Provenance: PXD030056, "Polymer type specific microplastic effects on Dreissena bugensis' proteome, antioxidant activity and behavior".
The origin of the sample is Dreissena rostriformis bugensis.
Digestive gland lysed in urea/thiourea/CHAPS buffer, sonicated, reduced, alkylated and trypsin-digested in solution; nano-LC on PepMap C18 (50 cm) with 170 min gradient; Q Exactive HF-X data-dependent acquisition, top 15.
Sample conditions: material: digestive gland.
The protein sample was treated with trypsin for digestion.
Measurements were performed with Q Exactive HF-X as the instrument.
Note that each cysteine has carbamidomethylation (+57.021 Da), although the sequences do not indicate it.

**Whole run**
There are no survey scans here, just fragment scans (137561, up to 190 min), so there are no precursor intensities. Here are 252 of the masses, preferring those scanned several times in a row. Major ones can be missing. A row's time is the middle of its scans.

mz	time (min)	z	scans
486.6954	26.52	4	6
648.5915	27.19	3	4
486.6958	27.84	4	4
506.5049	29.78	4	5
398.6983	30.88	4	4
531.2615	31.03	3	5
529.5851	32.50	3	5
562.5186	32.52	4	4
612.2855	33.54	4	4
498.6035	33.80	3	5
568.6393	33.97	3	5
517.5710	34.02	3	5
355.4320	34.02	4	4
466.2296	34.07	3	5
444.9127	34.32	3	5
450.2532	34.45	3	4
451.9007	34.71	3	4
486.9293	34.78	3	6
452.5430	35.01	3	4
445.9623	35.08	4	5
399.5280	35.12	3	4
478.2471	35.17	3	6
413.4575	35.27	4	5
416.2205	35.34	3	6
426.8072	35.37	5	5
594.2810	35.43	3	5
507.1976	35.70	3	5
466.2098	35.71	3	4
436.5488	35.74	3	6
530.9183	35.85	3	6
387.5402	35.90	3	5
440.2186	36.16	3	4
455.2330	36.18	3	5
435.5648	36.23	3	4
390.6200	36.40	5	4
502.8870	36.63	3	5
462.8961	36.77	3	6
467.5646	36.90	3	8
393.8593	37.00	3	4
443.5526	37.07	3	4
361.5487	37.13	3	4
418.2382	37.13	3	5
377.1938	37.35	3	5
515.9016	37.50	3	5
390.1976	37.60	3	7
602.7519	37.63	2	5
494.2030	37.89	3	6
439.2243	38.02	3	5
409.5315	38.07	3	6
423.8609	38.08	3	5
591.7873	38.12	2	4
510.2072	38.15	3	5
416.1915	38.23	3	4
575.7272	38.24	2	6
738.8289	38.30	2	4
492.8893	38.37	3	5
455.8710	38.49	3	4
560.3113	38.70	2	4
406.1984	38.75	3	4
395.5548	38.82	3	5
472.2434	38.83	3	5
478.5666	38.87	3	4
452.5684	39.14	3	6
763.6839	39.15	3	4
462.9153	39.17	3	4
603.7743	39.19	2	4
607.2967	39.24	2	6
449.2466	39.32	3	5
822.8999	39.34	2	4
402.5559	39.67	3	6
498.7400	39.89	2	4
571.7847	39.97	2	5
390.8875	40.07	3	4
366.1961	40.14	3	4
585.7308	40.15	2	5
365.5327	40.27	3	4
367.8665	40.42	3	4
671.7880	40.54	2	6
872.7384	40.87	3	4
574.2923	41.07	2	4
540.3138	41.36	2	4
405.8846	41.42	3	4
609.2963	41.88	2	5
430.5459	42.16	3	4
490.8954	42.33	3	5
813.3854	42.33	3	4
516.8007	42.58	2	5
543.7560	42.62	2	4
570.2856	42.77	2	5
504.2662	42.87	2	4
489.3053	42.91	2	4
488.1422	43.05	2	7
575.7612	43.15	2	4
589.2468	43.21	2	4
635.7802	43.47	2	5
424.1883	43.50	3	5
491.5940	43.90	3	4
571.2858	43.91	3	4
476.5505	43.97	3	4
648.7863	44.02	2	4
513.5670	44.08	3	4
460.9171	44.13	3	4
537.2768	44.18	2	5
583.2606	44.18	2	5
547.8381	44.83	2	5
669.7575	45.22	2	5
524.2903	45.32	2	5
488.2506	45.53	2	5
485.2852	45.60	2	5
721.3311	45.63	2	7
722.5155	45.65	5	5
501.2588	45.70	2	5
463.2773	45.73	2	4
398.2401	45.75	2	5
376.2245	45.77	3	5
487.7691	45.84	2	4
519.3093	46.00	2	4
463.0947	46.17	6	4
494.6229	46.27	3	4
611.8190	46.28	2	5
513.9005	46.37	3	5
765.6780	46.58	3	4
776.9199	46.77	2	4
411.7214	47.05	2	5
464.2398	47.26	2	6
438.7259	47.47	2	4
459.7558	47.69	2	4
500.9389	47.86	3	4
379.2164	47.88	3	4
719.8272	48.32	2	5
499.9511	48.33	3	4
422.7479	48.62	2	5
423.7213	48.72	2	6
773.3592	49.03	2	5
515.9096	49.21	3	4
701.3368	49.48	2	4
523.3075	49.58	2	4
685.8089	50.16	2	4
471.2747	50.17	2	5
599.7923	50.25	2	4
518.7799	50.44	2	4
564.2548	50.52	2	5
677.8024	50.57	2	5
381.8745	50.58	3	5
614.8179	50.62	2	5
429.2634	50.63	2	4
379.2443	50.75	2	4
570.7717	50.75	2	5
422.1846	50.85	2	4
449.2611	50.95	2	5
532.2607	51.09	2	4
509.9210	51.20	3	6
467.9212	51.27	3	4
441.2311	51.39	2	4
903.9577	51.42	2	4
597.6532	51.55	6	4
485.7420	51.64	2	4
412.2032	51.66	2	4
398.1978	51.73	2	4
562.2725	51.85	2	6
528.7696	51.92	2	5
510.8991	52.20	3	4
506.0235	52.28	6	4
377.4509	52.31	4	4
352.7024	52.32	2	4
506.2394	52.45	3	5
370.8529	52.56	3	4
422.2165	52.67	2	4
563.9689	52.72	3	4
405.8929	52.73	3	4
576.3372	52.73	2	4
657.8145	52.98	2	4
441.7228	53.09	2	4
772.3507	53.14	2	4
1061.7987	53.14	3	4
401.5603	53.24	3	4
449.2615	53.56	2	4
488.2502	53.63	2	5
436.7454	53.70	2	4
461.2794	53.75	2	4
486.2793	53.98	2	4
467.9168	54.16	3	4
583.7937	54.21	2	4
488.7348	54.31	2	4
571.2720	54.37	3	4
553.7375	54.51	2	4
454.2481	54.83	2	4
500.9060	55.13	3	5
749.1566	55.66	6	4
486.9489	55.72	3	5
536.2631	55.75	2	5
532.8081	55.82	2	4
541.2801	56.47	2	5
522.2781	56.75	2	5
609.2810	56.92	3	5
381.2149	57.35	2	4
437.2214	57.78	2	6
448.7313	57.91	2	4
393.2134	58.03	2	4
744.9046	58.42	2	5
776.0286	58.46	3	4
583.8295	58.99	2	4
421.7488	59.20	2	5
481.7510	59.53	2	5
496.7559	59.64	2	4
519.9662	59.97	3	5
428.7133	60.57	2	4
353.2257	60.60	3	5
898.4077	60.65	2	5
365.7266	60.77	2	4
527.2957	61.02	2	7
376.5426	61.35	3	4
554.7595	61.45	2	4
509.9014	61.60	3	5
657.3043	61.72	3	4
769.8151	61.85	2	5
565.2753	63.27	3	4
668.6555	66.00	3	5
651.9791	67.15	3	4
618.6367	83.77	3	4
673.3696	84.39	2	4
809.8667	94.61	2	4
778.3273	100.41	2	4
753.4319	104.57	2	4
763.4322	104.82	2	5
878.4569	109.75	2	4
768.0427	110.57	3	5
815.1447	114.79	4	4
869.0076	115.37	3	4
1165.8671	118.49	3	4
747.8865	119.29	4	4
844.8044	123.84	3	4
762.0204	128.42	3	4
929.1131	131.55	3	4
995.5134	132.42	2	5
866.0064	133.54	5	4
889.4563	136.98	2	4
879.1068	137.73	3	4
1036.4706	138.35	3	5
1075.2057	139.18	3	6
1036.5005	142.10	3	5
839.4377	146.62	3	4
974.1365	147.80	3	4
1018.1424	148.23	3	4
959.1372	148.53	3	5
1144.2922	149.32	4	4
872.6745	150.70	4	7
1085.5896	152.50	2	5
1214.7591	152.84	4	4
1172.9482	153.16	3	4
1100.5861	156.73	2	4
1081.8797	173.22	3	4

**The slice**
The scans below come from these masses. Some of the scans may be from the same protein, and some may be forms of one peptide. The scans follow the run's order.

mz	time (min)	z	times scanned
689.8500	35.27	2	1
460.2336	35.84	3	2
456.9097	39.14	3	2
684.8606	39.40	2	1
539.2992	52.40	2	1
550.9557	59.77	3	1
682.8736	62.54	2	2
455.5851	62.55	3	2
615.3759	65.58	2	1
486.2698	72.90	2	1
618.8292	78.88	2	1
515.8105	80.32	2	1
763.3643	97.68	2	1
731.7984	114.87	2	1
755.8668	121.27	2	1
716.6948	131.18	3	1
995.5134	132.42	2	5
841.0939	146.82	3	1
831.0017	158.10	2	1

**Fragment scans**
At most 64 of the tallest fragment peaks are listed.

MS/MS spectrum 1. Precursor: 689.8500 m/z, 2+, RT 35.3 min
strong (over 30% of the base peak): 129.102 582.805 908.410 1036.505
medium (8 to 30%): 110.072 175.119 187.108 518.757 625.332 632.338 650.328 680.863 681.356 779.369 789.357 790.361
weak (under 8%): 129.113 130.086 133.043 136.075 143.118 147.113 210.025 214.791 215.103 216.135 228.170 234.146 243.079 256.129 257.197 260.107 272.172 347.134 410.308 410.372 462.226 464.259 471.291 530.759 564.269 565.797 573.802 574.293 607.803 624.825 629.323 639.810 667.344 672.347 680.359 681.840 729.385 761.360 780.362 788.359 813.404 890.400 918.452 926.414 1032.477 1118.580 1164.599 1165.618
Ions assigned: {"y1": 175.119, "y4": 464.259, "y6": 650.328, "y7": 779.369, "y8": 908.410, "y9": 1036.505, "y9^2": 518.757, "y10": 1164.599, "y10^2": 582.805, "y11^2": 632.338, "b2": 215.103, "b4": 471.291, "b6": 729.385, "y7-18": 761.360, "y8-18": 890.400, "y10-18^2": 573.802, "y10-17^2": 574.293, "a2": 187.108, "internal-VK": 228.170, "internal-KK": 257.197, "immonium R": 129.113}
Proposed peptide: DVKKEEGEAFAR - 99%
Source protein: Ras-related protein Rab-2A (DPMN_170240, A0A9D4ICP7, Dreissena polymorpha)

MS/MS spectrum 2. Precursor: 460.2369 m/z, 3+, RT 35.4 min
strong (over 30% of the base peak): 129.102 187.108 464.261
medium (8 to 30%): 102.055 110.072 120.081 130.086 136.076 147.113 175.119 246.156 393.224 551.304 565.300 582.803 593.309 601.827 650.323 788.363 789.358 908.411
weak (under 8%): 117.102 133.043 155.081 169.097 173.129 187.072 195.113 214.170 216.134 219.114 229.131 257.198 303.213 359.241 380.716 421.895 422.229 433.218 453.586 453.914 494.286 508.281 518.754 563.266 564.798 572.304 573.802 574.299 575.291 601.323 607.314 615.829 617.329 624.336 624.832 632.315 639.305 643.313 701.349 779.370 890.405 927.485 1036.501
The same neutral mass as scan 1, in a different charge state and at about the same time. The peaks in common include that scan's y1, y4, y6, y7, y8, y9, y9^2 and y10^2.
Ions assigned: {"y1": 175.119, "y2": 246.156, "y3": 393.224, "y4": 464.261, "y5": 593.309, "y6": 650.323, "y7": 779.370, "y8": 908.411, "y9": 1036.501, "y9^2": 518.754, "y10^2": 582.803, "y11^3": 421.895, "y2-17": 229.131, "y5-18": 575.291, "y6-18": 632.315, "y8-18": 890.405, "y10-18^2": 573.802, "a2": 187.108, "internal-EG": 187.072, "internal-AF": 219.114, "internal-KK": 257.198, "immonium E": 102.055, "immonium F": 120.081, "y11^3+i": 422.229, "y10-18^2+i": 574.299}
Proposed peptide: DVKKEEGEAFAR - 99%
Source protein: Ras-related protein Rab-2A (DPMN_170240, A0A9D4ICP7, Dreissena polymorpha)

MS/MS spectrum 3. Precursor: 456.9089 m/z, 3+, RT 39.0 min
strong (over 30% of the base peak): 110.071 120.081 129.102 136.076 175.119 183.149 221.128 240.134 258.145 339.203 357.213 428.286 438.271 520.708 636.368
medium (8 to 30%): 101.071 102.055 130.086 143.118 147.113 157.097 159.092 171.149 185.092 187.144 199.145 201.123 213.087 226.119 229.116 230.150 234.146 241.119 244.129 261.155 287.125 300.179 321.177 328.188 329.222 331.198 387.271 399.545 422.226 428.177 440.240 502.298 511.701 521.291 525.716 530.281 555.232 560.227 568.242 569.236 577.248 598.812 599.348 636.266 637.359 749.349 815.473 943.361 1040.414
Ions assigned: {"y1": 147.113, "y2": 234.146, "y3": 321.177, "y4": 422.226, "y5": 521.291, "y5^2": 261.155, "b6": 636.266, "b7": 749.349, "y1-18": 129.102, "y1-17": 130.086, "immonium Q": 101.071, "immonium H": 110.071}
Proposed peptide: AHPSQDLVVTSSK - 90%
Source protein: WD repeat-containing protein 37 (DPMN_075573, A0A9D4BLM7, Dreissena polymorpha)

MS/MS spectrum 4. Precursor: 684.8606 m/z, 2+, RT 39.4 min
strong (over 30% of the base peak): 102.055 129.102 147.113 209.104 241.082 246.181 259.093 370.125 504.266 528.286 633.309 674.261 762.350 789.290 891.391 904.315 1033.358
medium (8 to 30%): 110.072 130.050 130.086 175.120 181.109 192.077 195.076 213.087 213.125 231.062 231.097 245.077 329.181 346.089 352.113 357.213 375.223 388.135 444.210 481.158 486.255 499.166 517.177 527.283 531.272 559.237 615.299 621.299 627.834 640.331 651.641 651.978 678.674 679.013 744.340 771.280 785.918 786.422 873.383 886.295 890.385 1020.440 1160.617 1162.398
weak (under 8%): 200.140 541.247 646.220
Ions assigned: {"y1": 147.113, "y11": 1160.617, "b2": 209.104, "y1-18": 129.102, "y1-17": 130.086, "y5-17": 504.266, "y12-18^2": 640.331, "a2": 181.109, "immonium H": 110.072}
Proposed peptide: AHPSQDLVVTSSK - 60%; or another sequence or form - 40%
Source protein: WD repeat-containing protein 37 (DPMN_075573, A0A9D4BLM7, Dreissena polymorpha), if the peptide is right

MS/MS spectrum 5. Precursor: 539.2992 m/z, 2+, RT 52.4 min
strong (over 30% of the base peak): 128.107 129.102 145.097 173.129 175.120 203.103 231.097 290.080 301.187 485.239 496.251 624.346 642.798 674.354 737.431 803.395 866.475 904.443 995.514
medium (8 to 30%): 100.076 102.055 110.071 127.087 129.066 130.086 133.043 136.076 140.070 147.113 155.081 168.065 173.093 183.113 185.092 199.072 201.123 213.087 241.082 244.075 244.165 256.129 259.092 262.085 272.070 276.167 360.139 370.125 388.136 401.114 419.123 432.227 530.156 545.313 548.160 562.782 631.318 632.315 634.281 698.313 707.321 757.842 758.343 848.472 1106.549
Ions assigned: {"y1": 147.113, "y8": 848.472, "b6": 632.315, "y1-18": 129.102, "y1-17": 130.086, "b2-17": 213.087, "immonium Y": 136.076}
Proposed peptide: QTAPAYTVVK - 40%; or QTPSEFLKK - 10%; or another sequence or form - 50%
More than one sequence is compatible with the scan.
Source protein: a variant or close relative of WD repeat-containing protein 37 (DPMN_075573, A0A9D4BLM7, Dreissena polymorpha), if the peptide is right
Further peaks fit a co-eluting peptide: VTECEEEIKGYTR (3+), giving y1 175.120, b2 201.123, y2 276.167, y4 496.251, y5 624.346, y6 737.431, y7 866.475, y8 995.514

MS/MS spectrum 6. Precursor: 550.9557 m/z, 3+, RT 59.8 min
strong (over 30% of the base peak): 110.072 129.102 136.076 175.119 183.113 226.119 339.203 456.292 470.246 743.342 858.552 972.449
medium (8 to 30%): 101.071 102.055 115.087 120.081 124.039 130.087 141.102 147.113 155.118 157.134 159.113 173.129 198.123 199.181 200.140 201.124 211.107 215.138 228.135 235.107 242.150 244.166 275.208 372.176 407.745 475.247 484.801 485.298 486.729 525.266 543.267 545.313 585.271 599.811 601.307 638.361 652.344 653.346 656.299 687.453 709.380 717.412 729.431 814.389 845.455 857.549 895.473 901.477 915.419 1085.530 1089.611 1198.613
Ions assigned: {"y1": 175.119, "y4": 470.246, "y5": 585.271, "y7": 743.342, "y7^2": 372.176, "y8": 814.389, "y9": 915.419, "y10": 972.449, "y10^2": 486.729, "y11": 1085.530, "y11^2": 543.267, "y12": 1198.613, "y12^2": 599.811, "y14^3": 475.247, "b2": 228.135, "b2-17": 211.107, "a2": 200.140, "internal-PQI": 339.203, "immonium Q": 101.071, "immonium H": 110.072}
Proposed peptide: LNPQIIGTASADHSAR - 99%
Source protein: WD repeat-containing protein 37 (DPMN_075573, A0A9D4BLM7, Dreissena polymorpha)

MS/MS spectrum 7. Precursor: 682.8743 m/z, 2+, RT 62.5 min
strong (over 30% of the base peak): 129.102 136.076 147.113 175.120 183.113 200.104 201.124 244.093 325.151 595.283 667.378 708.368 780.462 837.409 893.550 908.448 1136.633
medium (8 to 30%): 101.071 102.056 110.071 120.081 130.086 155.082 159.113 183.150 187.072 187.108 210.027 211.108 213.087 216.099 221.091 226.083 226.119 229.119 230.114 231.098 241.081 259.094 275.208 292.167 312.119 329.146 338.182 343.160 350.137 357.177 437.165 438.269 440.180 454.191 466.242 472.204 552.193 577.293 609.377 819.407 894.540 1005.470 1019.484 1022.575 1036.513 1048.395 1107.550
Ions assigned: {"y1": 147.113, "y2": 275.208, "y3": 438.269, "y5": 667.378, "y6": 780.462, "y7": 893.550, "y9": 1136.633, "b2": 229.119, "b3": 343.160, "b4": 472.204, "y1-18": 129.102, "y1-17": 130.086, "b2-18": 211.108, "b3-18": 325.151, "b4-18": 454.191, "a1": 102.056, "a2": 201.124, "internal-NEL": 357.177, "immonium Q": 101.071, "immonium Y": 136.076}
Proposed peptide: EVNELLTQYKK - 99%
Source protein: Signal recognition particle 54 kDa protein (DPMN_087353, A0A9D4QW16, Dreissena polymorpha)
Further peaks fit a co-eluting peptide: EEAQAEIEQYR (2+), giving y1 175.120, b2 259.094, y2 338.182, y3 466.242, y4 595.283, y5 708.368, y6 837.409, y7 908.448, y8 1036.513, y9 1107.550

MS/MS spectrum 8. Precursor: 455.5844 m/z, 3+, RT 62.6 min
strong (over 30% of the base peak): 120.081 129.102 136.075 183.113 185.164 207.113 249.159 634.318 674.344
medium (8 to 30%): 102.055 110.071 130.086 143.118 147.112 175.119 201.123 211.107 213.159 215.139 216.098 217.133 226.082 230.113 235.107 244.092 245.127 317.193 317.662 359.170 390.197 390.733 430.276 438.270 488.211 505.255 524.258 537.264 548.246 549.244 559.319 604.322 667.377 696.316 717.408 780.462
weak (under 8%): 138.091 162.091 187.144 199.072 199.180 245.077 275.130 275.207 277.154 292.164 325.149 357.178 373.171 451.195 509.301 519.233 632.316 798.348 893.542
Same neutral mass as scan 7, at another charge and at about the same time. The peaks in common include that scan's y1, y2, y3, y5, y6 and y7.
Ions assigned: {"y1": 147.112, "y2": 275.207, "y3": 438.270, "y5": 667.377, "y6": 780.462, "y6^2": 390.733, "y7": 893.542, "y1-18": 129.102, "y1-17": 130.086, "b2-18": 211.107, "b3-18": 325.149, "a1": 102.055, "a2": 201.123, "immonium Y": 136.075}
Proposed peptide: EVNELLTQYKK - 99%
Source protein: Signal recognition particle 54 kDa protein (DPMN_087353, A0A9D4QW16, Dreissena polymorpha)

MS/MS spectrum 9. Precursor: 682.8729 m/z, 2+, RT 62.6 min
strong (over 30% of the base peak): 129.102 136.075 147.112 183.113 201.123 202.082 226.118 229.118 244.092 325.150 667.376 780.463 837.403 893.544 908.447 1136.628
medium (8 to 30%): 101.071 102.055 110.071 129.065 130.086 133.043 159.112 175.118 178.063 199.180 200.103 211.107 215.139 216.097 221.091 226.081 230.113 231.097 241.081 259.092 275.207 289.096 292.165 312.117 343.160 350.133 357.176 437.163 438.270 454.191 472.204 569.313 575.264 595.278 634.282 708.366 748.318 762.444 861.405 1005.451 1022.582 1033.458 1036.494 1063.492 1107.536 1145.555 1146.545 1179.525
Same neutral mass as scan 8, at another charge and at about the same time. The peaks in common include scan 8's y1, y2, y3, y5, y6 and y7.
Ions assigned: {"y1": 147.112, "y2": 275.207, "y3": 438.270, "y5": 667.376, "y6": 780.463, "y7": 893.544, "y8": 1022.582, "y9": 1136.628, "b2": 229.118, "b3": 343.160, "b4": 472.204, "y1-18": 129.102, "y1-17": 130.086, "y6-18": 762.444, "b2-18": 211.107, "b3-18": 325.150, "b4-18": 454.191, "a1": 102.055, "a2": 201.123, "internal-LT": 215.139, "internal-NE-28": 216.097, "internal-NE-18": 226.081, "internal-TQ": 230.113, "internal-NE": 244.092, "internal-YK": 292.165, "internal-NEL": 357.176, "immonium Q": 101.071, "immonium Y": 136.075}
Proposed peptide: EVNELLTQYKK - 99%
Source protein: Signal recognition particle 54 kDa protein (DPMN_087353, A0A9D4QW16, Dreissena polymorpha)
Further peaks fit a co-eluting peptide: EEAQAEIEQYR (2+), giving y1 175.118, b2 259.092, y4 595.278, y5 708.366, y6 837.403, y7 908.447, y9 1107.536

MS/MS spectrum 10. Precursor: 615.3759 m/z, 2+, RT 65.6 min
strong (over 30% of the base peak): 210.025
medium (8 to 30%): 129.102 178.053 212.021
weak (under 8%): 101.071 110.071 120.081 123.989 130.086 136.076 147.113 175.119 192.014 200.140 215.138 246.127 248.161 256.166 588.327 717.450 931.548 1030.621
Ions assigned: {"y1": 147.113, "y2": 248.161, "y7": 717.450, "y9": 931.548, "y10": 1030.621, "b2": 200.140, "y1-18": 129.102, "y1-17": 130.086}
Proposed peptide: AKVDVGSVIITK - 90%
Source protein: Signal recognition particle 54 kDa protein (DPMN_087353, A0A9D4QW16, Dreissena polymorpha)

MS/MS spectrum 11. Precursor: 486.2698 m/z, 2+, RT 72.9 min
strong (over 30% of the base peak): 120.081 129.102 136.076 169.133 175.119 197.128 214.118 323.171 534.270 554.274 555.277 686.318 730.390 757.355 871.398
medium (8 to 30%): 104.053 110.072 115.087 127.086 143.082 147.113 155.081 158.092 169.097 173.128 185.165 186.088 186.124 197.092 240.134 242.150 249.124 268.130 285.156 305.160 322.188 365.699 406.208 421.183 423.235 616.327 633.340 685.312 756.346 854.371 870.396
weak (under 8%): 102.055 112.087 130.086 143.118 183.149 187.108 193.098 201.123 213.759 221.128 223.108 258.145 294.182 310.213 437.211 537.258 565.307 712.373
Ions assigned: -
Proposed peptide: unknown
Part of the spectrum fits: VNAMMTFR (2+), giving y1 175.119, b2 214.118, b3 285.156, y2 322.188, y3 423.235, y4 554.274, y5 685.312, y7 870.396

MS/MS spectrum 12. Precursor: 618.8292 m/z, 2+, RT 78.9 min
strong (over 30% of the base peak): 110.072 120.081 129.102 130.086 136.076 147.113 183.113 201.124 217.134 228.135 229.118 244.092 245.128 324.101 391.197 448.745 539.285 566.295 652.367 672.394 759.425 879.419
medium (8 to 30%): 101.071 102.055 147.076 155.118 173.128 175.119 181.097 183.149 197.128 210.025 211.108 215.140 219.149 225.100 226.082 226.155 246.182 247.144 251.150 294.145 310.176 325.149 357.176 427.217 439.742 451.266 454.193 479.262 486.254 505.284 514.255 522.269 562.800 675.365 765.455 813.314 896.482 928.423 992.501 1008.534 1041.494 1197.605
Against scan 9, this peptide measures about 128.09 Da lighter. Recurring here: that scan's b2 and y1. Moved by the same mass: scan 9's y3 to 310.176 (y2 here), y5 to 539.285 (y4 here), y6 to 652.367 (y5 here), y7 to 765.455 (y6 here), y9 to 1008.534 (y8 here).
Ions assigned: {"y1": 147.113, "y2": 310.176, "y4": 539.285, "y5": 652.367, "y6": 765.455, "y8": 1008.534, "b2": 229.118, "y1-18": 129.102, "y1-17": 130.086, "b2-18": 211.108, "b3-18": 325.149, "b4-18": 454.193, "a1": 102.055, "a2": 201.124, "internal-NEL": 357.176, "immonium Q": 101.071, "immonium Y": 136.076}
Proposed peptide: EVNELLTQYK - 99%
Source protein: Signal recognition particle 54 kDa protein (DPMN_087353, A0A9D4QW16, Dreissena polymorpha)

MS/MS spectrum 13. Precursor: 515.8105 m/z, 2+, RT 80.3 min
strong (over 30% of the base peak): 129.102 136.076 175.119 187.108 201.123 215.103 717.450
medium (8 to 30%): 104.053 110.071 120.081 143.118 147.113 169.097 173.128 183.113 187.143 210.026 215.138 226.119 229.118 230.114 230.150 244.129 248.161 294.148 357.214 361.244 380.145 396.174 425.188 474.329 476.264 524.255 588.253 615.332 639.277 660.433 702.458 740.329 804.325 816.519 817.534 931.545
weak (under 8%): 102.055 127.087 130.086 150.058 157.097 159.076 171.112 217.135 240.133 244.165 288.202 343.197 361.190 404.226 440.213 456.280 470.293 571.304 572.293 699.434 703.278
Compared with scan 10, the neutral mass is about 199.13 Da lighter. The peaks in common include scan 10's y1, y2, y7 and y9.
Ions assigned: {"y1": 147.113, "y2": 248.161, "y3": 361.244, "y4": 474.329, "y6": 660.433, "y7": 717.450, "y8": 816.519, "y9": 931.545, "b2": 215.103, "y1-18": 129.102, "y1-17": 130.086, "y2-18": 230.150, "y7-18": 699.434, "b5-18": 440.213, "a2": 187.108, "internal-VGS-18": 226.119, "internal-VGS": 244.129, "internal-VGSV": 343.197, "internal-GSVI": 357.214}
Proposed peptide: VDVGSVIITK - 99%
Source protein: Signal recognition particle 54 kDa protein (DPMN_087353, A0A9D4QW16, Dreissena polymorpha)
Further peaks fit a co-eluting peptide: DLTDYMM[Oxidation]K (2+), giving b2 229.118, y2 294.148, y3 425.188, y4 588.253, y5 703.278, y6 804.325

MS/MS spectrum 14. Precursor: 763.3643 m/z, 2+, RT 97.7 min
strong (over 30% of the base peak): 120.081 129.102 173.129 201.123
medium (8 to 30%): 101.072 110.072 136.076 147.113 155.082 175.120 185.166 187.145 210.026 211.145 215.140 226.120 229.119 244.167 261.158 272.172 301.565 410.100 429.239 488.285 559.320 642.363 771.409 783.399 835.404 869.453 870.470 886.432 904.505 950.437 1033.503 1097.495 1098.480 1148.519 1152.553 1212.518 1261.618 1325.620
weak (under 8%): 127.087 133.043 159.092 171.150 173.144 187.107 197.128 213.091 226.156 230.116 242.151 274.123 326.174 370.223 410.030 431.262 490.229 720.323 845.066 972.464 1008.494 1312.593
Ions assigned: {"y1": 147.113, "y2": 261.158, "y4": 431.262, "y5": 488.285, "y6": 559.320, "y8": 835.404, "y9": 950.437, "y10": 1097.495, "y11": 1212.518, "y12": 1325.620, "b2": 201.123, "b4": 429.239, "y1-18": 129.102, "y7-64": 642.363, "y9-64": 886.432, "y10-64": 1033.503, "y11-64": 1148.519, "y12-64": 1261.618, "a2": 173.129, "internal-ID": 229.119, "immonium F": 120.081}
Proposed peptide: SIIDFDEM[Oxidation]AGGLNK - 99%
Source protein: Signal recognition particle 54 kDa protein (DPMN_087353, A0A9D4QW16, Dreissena polymorpha)

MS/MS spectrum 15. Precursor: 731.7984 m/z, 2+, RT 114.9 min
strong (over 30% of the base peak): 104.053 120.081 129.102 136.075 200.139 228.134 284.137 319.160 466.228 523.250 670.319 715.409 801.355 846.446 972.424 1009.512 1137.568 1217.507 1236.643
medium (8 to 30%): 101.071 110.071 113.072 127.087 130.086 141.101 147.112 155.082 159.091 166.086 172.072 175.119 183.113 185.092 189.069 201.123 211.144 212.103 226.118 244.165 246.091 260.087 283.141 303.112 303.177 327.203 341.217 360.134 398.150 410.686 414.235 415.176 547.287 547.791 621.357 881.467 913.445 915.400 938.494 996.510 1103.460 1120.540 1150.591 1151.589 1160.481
Ions assigned: {"y1": 147.112, "y3": 319.160, "y4": 466.228, "y5": 523.250, "y6": 670.319, "y7": 801.355, "y8": 915.400, "y9": 972.424, "y10": 1103.460, "y11": 1160.481, "y12": 1217.507, "b3": 246.091, "b4": 303.112, "b5": 360.134, "y1-18": 129.102, "y1-17": 130.086, "immonium M": 104.053, "immonium F": 120.081}
Proposed peptide: GGMGGMGNMFGFGDK - 99%
Source protein: Signal recognition particle 54 kDa protein (DPMN_087353, A0A9D4QW16, Dreissena polymorpha)

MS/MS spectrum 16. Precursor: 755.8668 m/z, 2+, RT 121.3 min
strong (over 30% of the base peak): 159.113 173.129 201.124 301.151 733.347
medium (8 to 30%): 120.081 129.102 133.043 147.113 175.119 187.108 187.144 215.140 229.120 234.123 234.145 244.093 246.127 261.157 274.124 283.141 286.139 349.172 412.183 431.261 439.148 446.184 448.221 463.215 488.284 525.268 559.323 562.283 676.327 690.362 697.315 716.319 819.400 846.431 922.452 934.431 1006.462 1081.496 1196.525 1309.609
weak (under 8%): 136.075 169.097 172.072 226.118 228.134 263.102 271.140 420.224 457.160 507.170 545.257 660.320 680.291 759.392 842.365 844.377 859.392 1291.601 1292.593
Ions assigned: {"y1": 147.113, "y2": 261.157, "y4": 431.261, "y5": 488.284, "y6": 559.323, "y7": 690.362, "y8": 819.400, "y9": 934.431, "y10": 1081.496, "y11": 1196.525, "y12": 1309.609, "b2": 201.124, "y1-18": 129.102, "y12-18": 1291.601, "y12-17": 1292.593, "a2": 173.129, "internal-GGL": 228.134, "internal-DFDE": 507.170, "immonium F": 120.081}
Proposed peptide: SIIDFDEMAGGLNK as its M+1 isotope - 99%
Source protein: Signal recognition particle 54 kDa protein (DPMN_087353, A0A9D4QW16, Dreissena polymorpha)

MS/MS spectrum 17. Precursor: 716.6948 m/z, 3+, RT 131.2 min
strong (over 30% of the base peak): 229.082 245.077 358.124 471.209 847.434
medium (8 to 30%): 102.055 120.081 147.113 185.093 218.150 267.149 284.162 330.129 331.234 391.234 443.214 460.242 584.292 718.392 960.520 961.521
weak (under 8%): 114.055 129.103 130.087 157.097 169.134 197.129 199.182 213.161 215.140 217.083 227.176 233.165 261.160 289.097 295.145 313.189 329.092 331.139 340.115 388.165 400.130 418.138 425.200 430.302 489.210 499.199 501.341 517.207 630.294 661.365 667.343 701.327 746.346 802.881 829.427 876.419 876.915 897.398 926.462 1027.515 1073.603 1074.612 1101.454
Ions assigned: {"y1": 147.113, "y3": 391.234, "y5": 667.343, "y7": 897.398, "y13^2": 746.346, "y14^2": 802.881, "y15^2": 876.419, "b2": 185.093, "b3": 284.162, "y1-18": 129.103, "y1-17": 130.087, "y10-17^2": 630.294, "a2": 157.097, "immonium E": 102.055, "immonium F": 120.081, "y15^2+i": 876.915}
Proposed peptide: SPVIFIGTGEHIDDFEPFK - 90%
Source protein: Signal recognition particle 54 kDa protein (DPMN_087353, A0A9D4QW16, Dreissena polymorpha)

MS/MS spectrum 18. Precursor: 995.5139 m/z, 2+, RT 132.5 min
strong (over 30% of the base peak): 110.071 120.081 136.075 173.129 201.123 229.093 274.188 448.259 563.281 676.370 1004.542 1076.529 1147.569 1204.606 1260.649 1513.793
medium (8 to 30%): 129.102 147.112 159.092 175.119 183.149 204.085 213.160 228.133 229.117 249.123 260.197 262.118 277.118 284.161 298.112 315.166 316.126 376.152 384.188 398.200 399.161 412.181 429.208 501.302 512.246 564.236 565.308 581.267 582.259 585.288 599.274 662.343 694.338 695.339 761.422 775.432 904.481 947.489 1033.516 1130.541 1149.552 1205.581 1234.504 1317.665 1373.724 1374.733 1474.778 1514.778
Ions assigned: {"y1": 147.112, "y2": 260.197, "y4": 448.259, "y5": 563.281, "y6": 676.370, "y7": 775.432, "y8": 904.481, "y9": 1033.516, "y10": 1147.569, "y11": 1260.649, "y12": 1373.724, "y13": 1474.778, "b2": 201.123, "b3": 315.166, "b4": 429.208, "y1-18": 129.102, "y10-17": 1130.541, "b4-17": 412.181, "b6-18": 599.274, "a2": 173.129, "internal-VL": 213.160, "internal-LN": 228.133, "internal-NN": 229.093, "internal-EV": 229.117, "internal-NNS-18": 298.112, "internal-NNS": 316.126, "y12+i": 1374.733}
Proposed peptide: SLNNSTIINEEVLDGMLK - 99%
Source protein: Signal recognition particle 54 kDa protein (DPMN_087353, A0A9D4QW16, Dreissena polymorpha)

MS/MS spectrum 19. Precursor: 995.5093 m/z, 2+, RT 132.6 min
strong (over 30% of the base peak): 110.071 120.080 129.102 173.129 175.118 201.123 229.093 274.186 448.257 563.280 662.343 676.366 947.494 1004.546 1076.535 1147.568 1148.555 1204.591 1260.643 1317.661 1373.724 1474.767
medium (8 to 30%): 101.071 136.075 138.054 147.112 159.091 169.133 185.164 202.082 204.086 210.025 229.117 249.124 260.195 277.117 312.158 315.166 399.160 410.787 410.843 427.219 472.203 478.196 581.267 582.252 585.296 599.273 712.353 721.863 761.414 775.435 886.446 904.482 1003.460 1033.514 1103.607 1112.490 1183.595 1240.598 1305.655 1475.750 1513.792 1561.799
The same precursor as scan 18 and at about the same time. Shared peaks include that scan's y6, y7, y8, y9, y10, y11, y12 and y13.
Ions assigned: {"y1": 147.112, "y2": 260.195, "y4": 448.257, "y5": 563.280, "y6": 676.366, "y7": 775.435, "y8": 904.482, "y9": 1033.514, "y10": 1147.568, "y11": 1260.643, "y12": 1373.724, "y13": 1474.767, "y14": 1561.799, "b2": 201.123, "b3": 315.166, "y1-18": 129.102, "y16-18^2": 886.446, "b6-18": 599.273, "b7-18": 712.353, "a2": 173.129, "internal-NEEV": 472.203}
Proposed peptide: SLNNSTIINEEVLDGMLK - 99%
Source protein: Signal recognition particle 54 kDa protein (DPMN_087353, A0A9D4QW16, Dreissena polymorpha)

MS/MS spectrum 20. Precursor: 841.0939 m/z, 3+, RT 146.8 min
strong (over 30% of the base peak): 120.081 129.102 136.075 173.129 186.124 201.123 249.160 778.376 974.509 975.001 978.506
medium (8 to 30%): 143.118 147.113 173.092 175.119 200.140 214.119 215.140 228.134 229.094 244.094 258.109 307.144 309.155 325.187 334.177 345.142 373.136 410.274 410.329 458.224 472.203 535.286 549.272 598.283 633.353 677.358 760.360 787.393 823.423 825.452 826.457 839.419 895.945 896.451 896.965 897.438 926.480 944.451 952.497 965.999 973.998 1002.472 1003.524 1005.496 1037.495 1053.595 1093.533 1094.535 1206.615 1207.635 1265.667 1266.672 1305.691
Ions assigned: {"y1": 147.113, "y2": 307.144, "y4": 549.272, "y5": 677.358, "y8": 978.506, "y9": 1093.533, "y10": 1206.615, "y11": 1305.691, "y14^2": 839.419, "y15^2": 895.945, "y16^2": 952.497, "b2": 201.123, "y1-18": 129.102, "y19-18^2": 1094.535, "b8-18": 825.452, "a2": 173.129, "internal-NEE": 373.136, "internal-NEEV": 472.203, "b8-18+i": 826.457, "y15^2+i": 896.451}
Proposed peptide: SLNNSTIINEEVLDGMLKEICK as its M+1 isotope - 90%
Source protein: Signal recognition particle 54 kDa protein (DPMN_087353, A0A9D4QW16, Dreissena polymorpha)

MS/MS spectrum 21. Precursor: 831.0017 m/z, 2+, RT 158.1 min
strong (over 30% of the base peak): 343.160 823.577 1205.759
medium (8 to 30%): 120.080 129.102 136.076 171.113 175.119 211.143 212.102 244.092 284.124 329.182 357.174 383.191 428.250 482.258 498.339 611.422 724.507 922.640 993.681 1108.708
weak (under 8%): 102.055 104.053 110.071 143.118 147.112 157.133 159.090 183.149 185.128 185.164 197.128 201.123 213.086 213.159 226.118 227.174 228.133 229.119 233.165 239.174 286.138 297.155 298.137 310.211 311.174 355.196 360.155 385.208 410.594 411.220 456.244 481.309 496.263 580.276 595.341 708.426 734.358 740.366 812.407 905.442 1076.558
Ions assigned: {"y1": 175.119, "y4": 498.339, "y5": 611.422, "y6": 724.507, "y7": 823.577, "y8": 922.640, "y9": 993.681, "y10": 1108.708, "y11": 1205.759, "b2": 171.113, "b3": 228.133, "b4": 343.160, "b5": 456.244, "y4-17": 481.309, "a2": 143.118, "a5": 428.250, "internal-LP-28": 183.149, "internal-VI-28": 185.164, "internal-DL-28": 201.123, "internal-LP": 211.143, "internal-PD": 213.086, "internal-VI": 213.159, "internal-II": 227.174, "internal-DL": 229.119, "internal-AGD": 244.092, "internal-PDA": 284.124, "internal-GDL": 286.138, "internal-AGDL": 357.174, "internal-GDLP": 383.191, "internal-DAVV": 385.208, "internal-PDAVV": 482.258, "internal-PDAVVI": 595.341}
Proposed peptide: VAGDLPDAVVIIPILR - 99%
Source protein: ADP-sugar pyrophosphatase (DPMN_117768, A0A9D4GJL7, Dreissena polymorpha)

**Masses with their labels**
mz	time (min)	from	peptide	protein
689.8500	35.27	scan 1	DVKKEEGEAFAR	Ras-related protein Rab-2A (A0A9D4ICP7)
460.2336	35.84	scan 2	DVKKEEGEAFAR	Ras-related protein Rab-2A (A0A9D4ICP7)
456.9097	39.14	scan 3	AHPSQDLVVTSSK	WD repeat-containing protein 37 (A0A9D4BLM7)
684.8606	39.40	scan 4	AHPSQDLVVTSSK (uncertain)	WD repeat-containing protein 37 (A0A9D4BLM7), if the peptide is right
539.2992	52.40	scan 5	QTAPAYTVVK (only a guess)	a variant or close relative of WD repeat-containing protein 37 (A0A9D4BLM7), if the peptide is right
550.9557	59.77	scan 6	LNPQIIGTASADHSAR	WD repeat-containing protein 37 (A0A9D4BLM7)
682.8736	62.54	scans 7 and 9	EVNELLTQYKK	Signal recognition particle 54 kDa protein (A0A9D4QW16)
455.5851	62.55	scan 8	EVNELLTQYKK	Signal recognition particle 54 kDa protein (A0A9D4QW16)
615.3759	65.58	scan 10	AKVDVGSVIITK	Signal recognition particle 54 kDa protein (A0A9D4QW16)
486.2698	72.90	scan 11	unknown	-
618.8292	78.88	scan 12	EVNELLTQYK	Signal recognition particle 54 kDa protein (A0A9D4QW16)
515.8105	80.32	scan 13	VDVGSVIITK	Signal recognition particle 54 kDa protein (A0A9D4QW16)
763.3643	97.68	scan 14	SIIDFDEM[Oxidation]AGGLNK	Signal recognition particle 54 kDa protein (A0A9D4QW16)
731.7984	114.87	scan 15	GGMGGMGNMFGFGDK	Signal recognition particle 54 kDa protein (A0A9D4QW16)
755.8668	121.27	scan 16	SIIDFDEMAGGLNK as its M+1 isotope	Signal recognition particle 54 kDa protein (A0A9D4QW16)
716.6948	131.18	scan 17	SPVIFIGTGEHIDDFEPFK	Signal recognition particle 54 kDa protein (A0A9D4QW16)
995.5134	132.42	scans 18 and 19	SLNNSTIINEEVLDGMLK	Signal recognition particle 54 kDa protein (A0A9D4QW16)
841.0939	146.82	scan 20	SLNNSTIINEEVLDGMLKEICK as its M+1 isotope	Signal recognition particle 54 kDa protein (A0A9D4QW16)
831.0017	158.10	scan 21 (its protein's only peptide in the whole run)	VAGDLPDAVVIIPILR	ADP-sugar pyrophosphatase (A0A9D4GJL7) (rests on one peptide)

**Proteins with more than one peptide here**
- Scans 3 and 6: 2 peptides of WD repeat-containing protein 37 (DPMN_075573, A0A9D4BLM7, Dreissena polymorpha). These scans cover residues 155-170 and 315-327 of its 351 residues. Scans 4 and 5 may belong here too.
- Scans 7, 8, 9, 10, 12, 13, 14, 15, 16, 17, 18, 19 and 20: 9 peptides of Signal recognition particle 54 kDa protein (DPMN_087353, A0A9D4QW16, Dreissena polymorpha). These scans cover residues 16-37, 58-71, 238-249, 268-286, 416-426 and 495-509 of its 509 residues.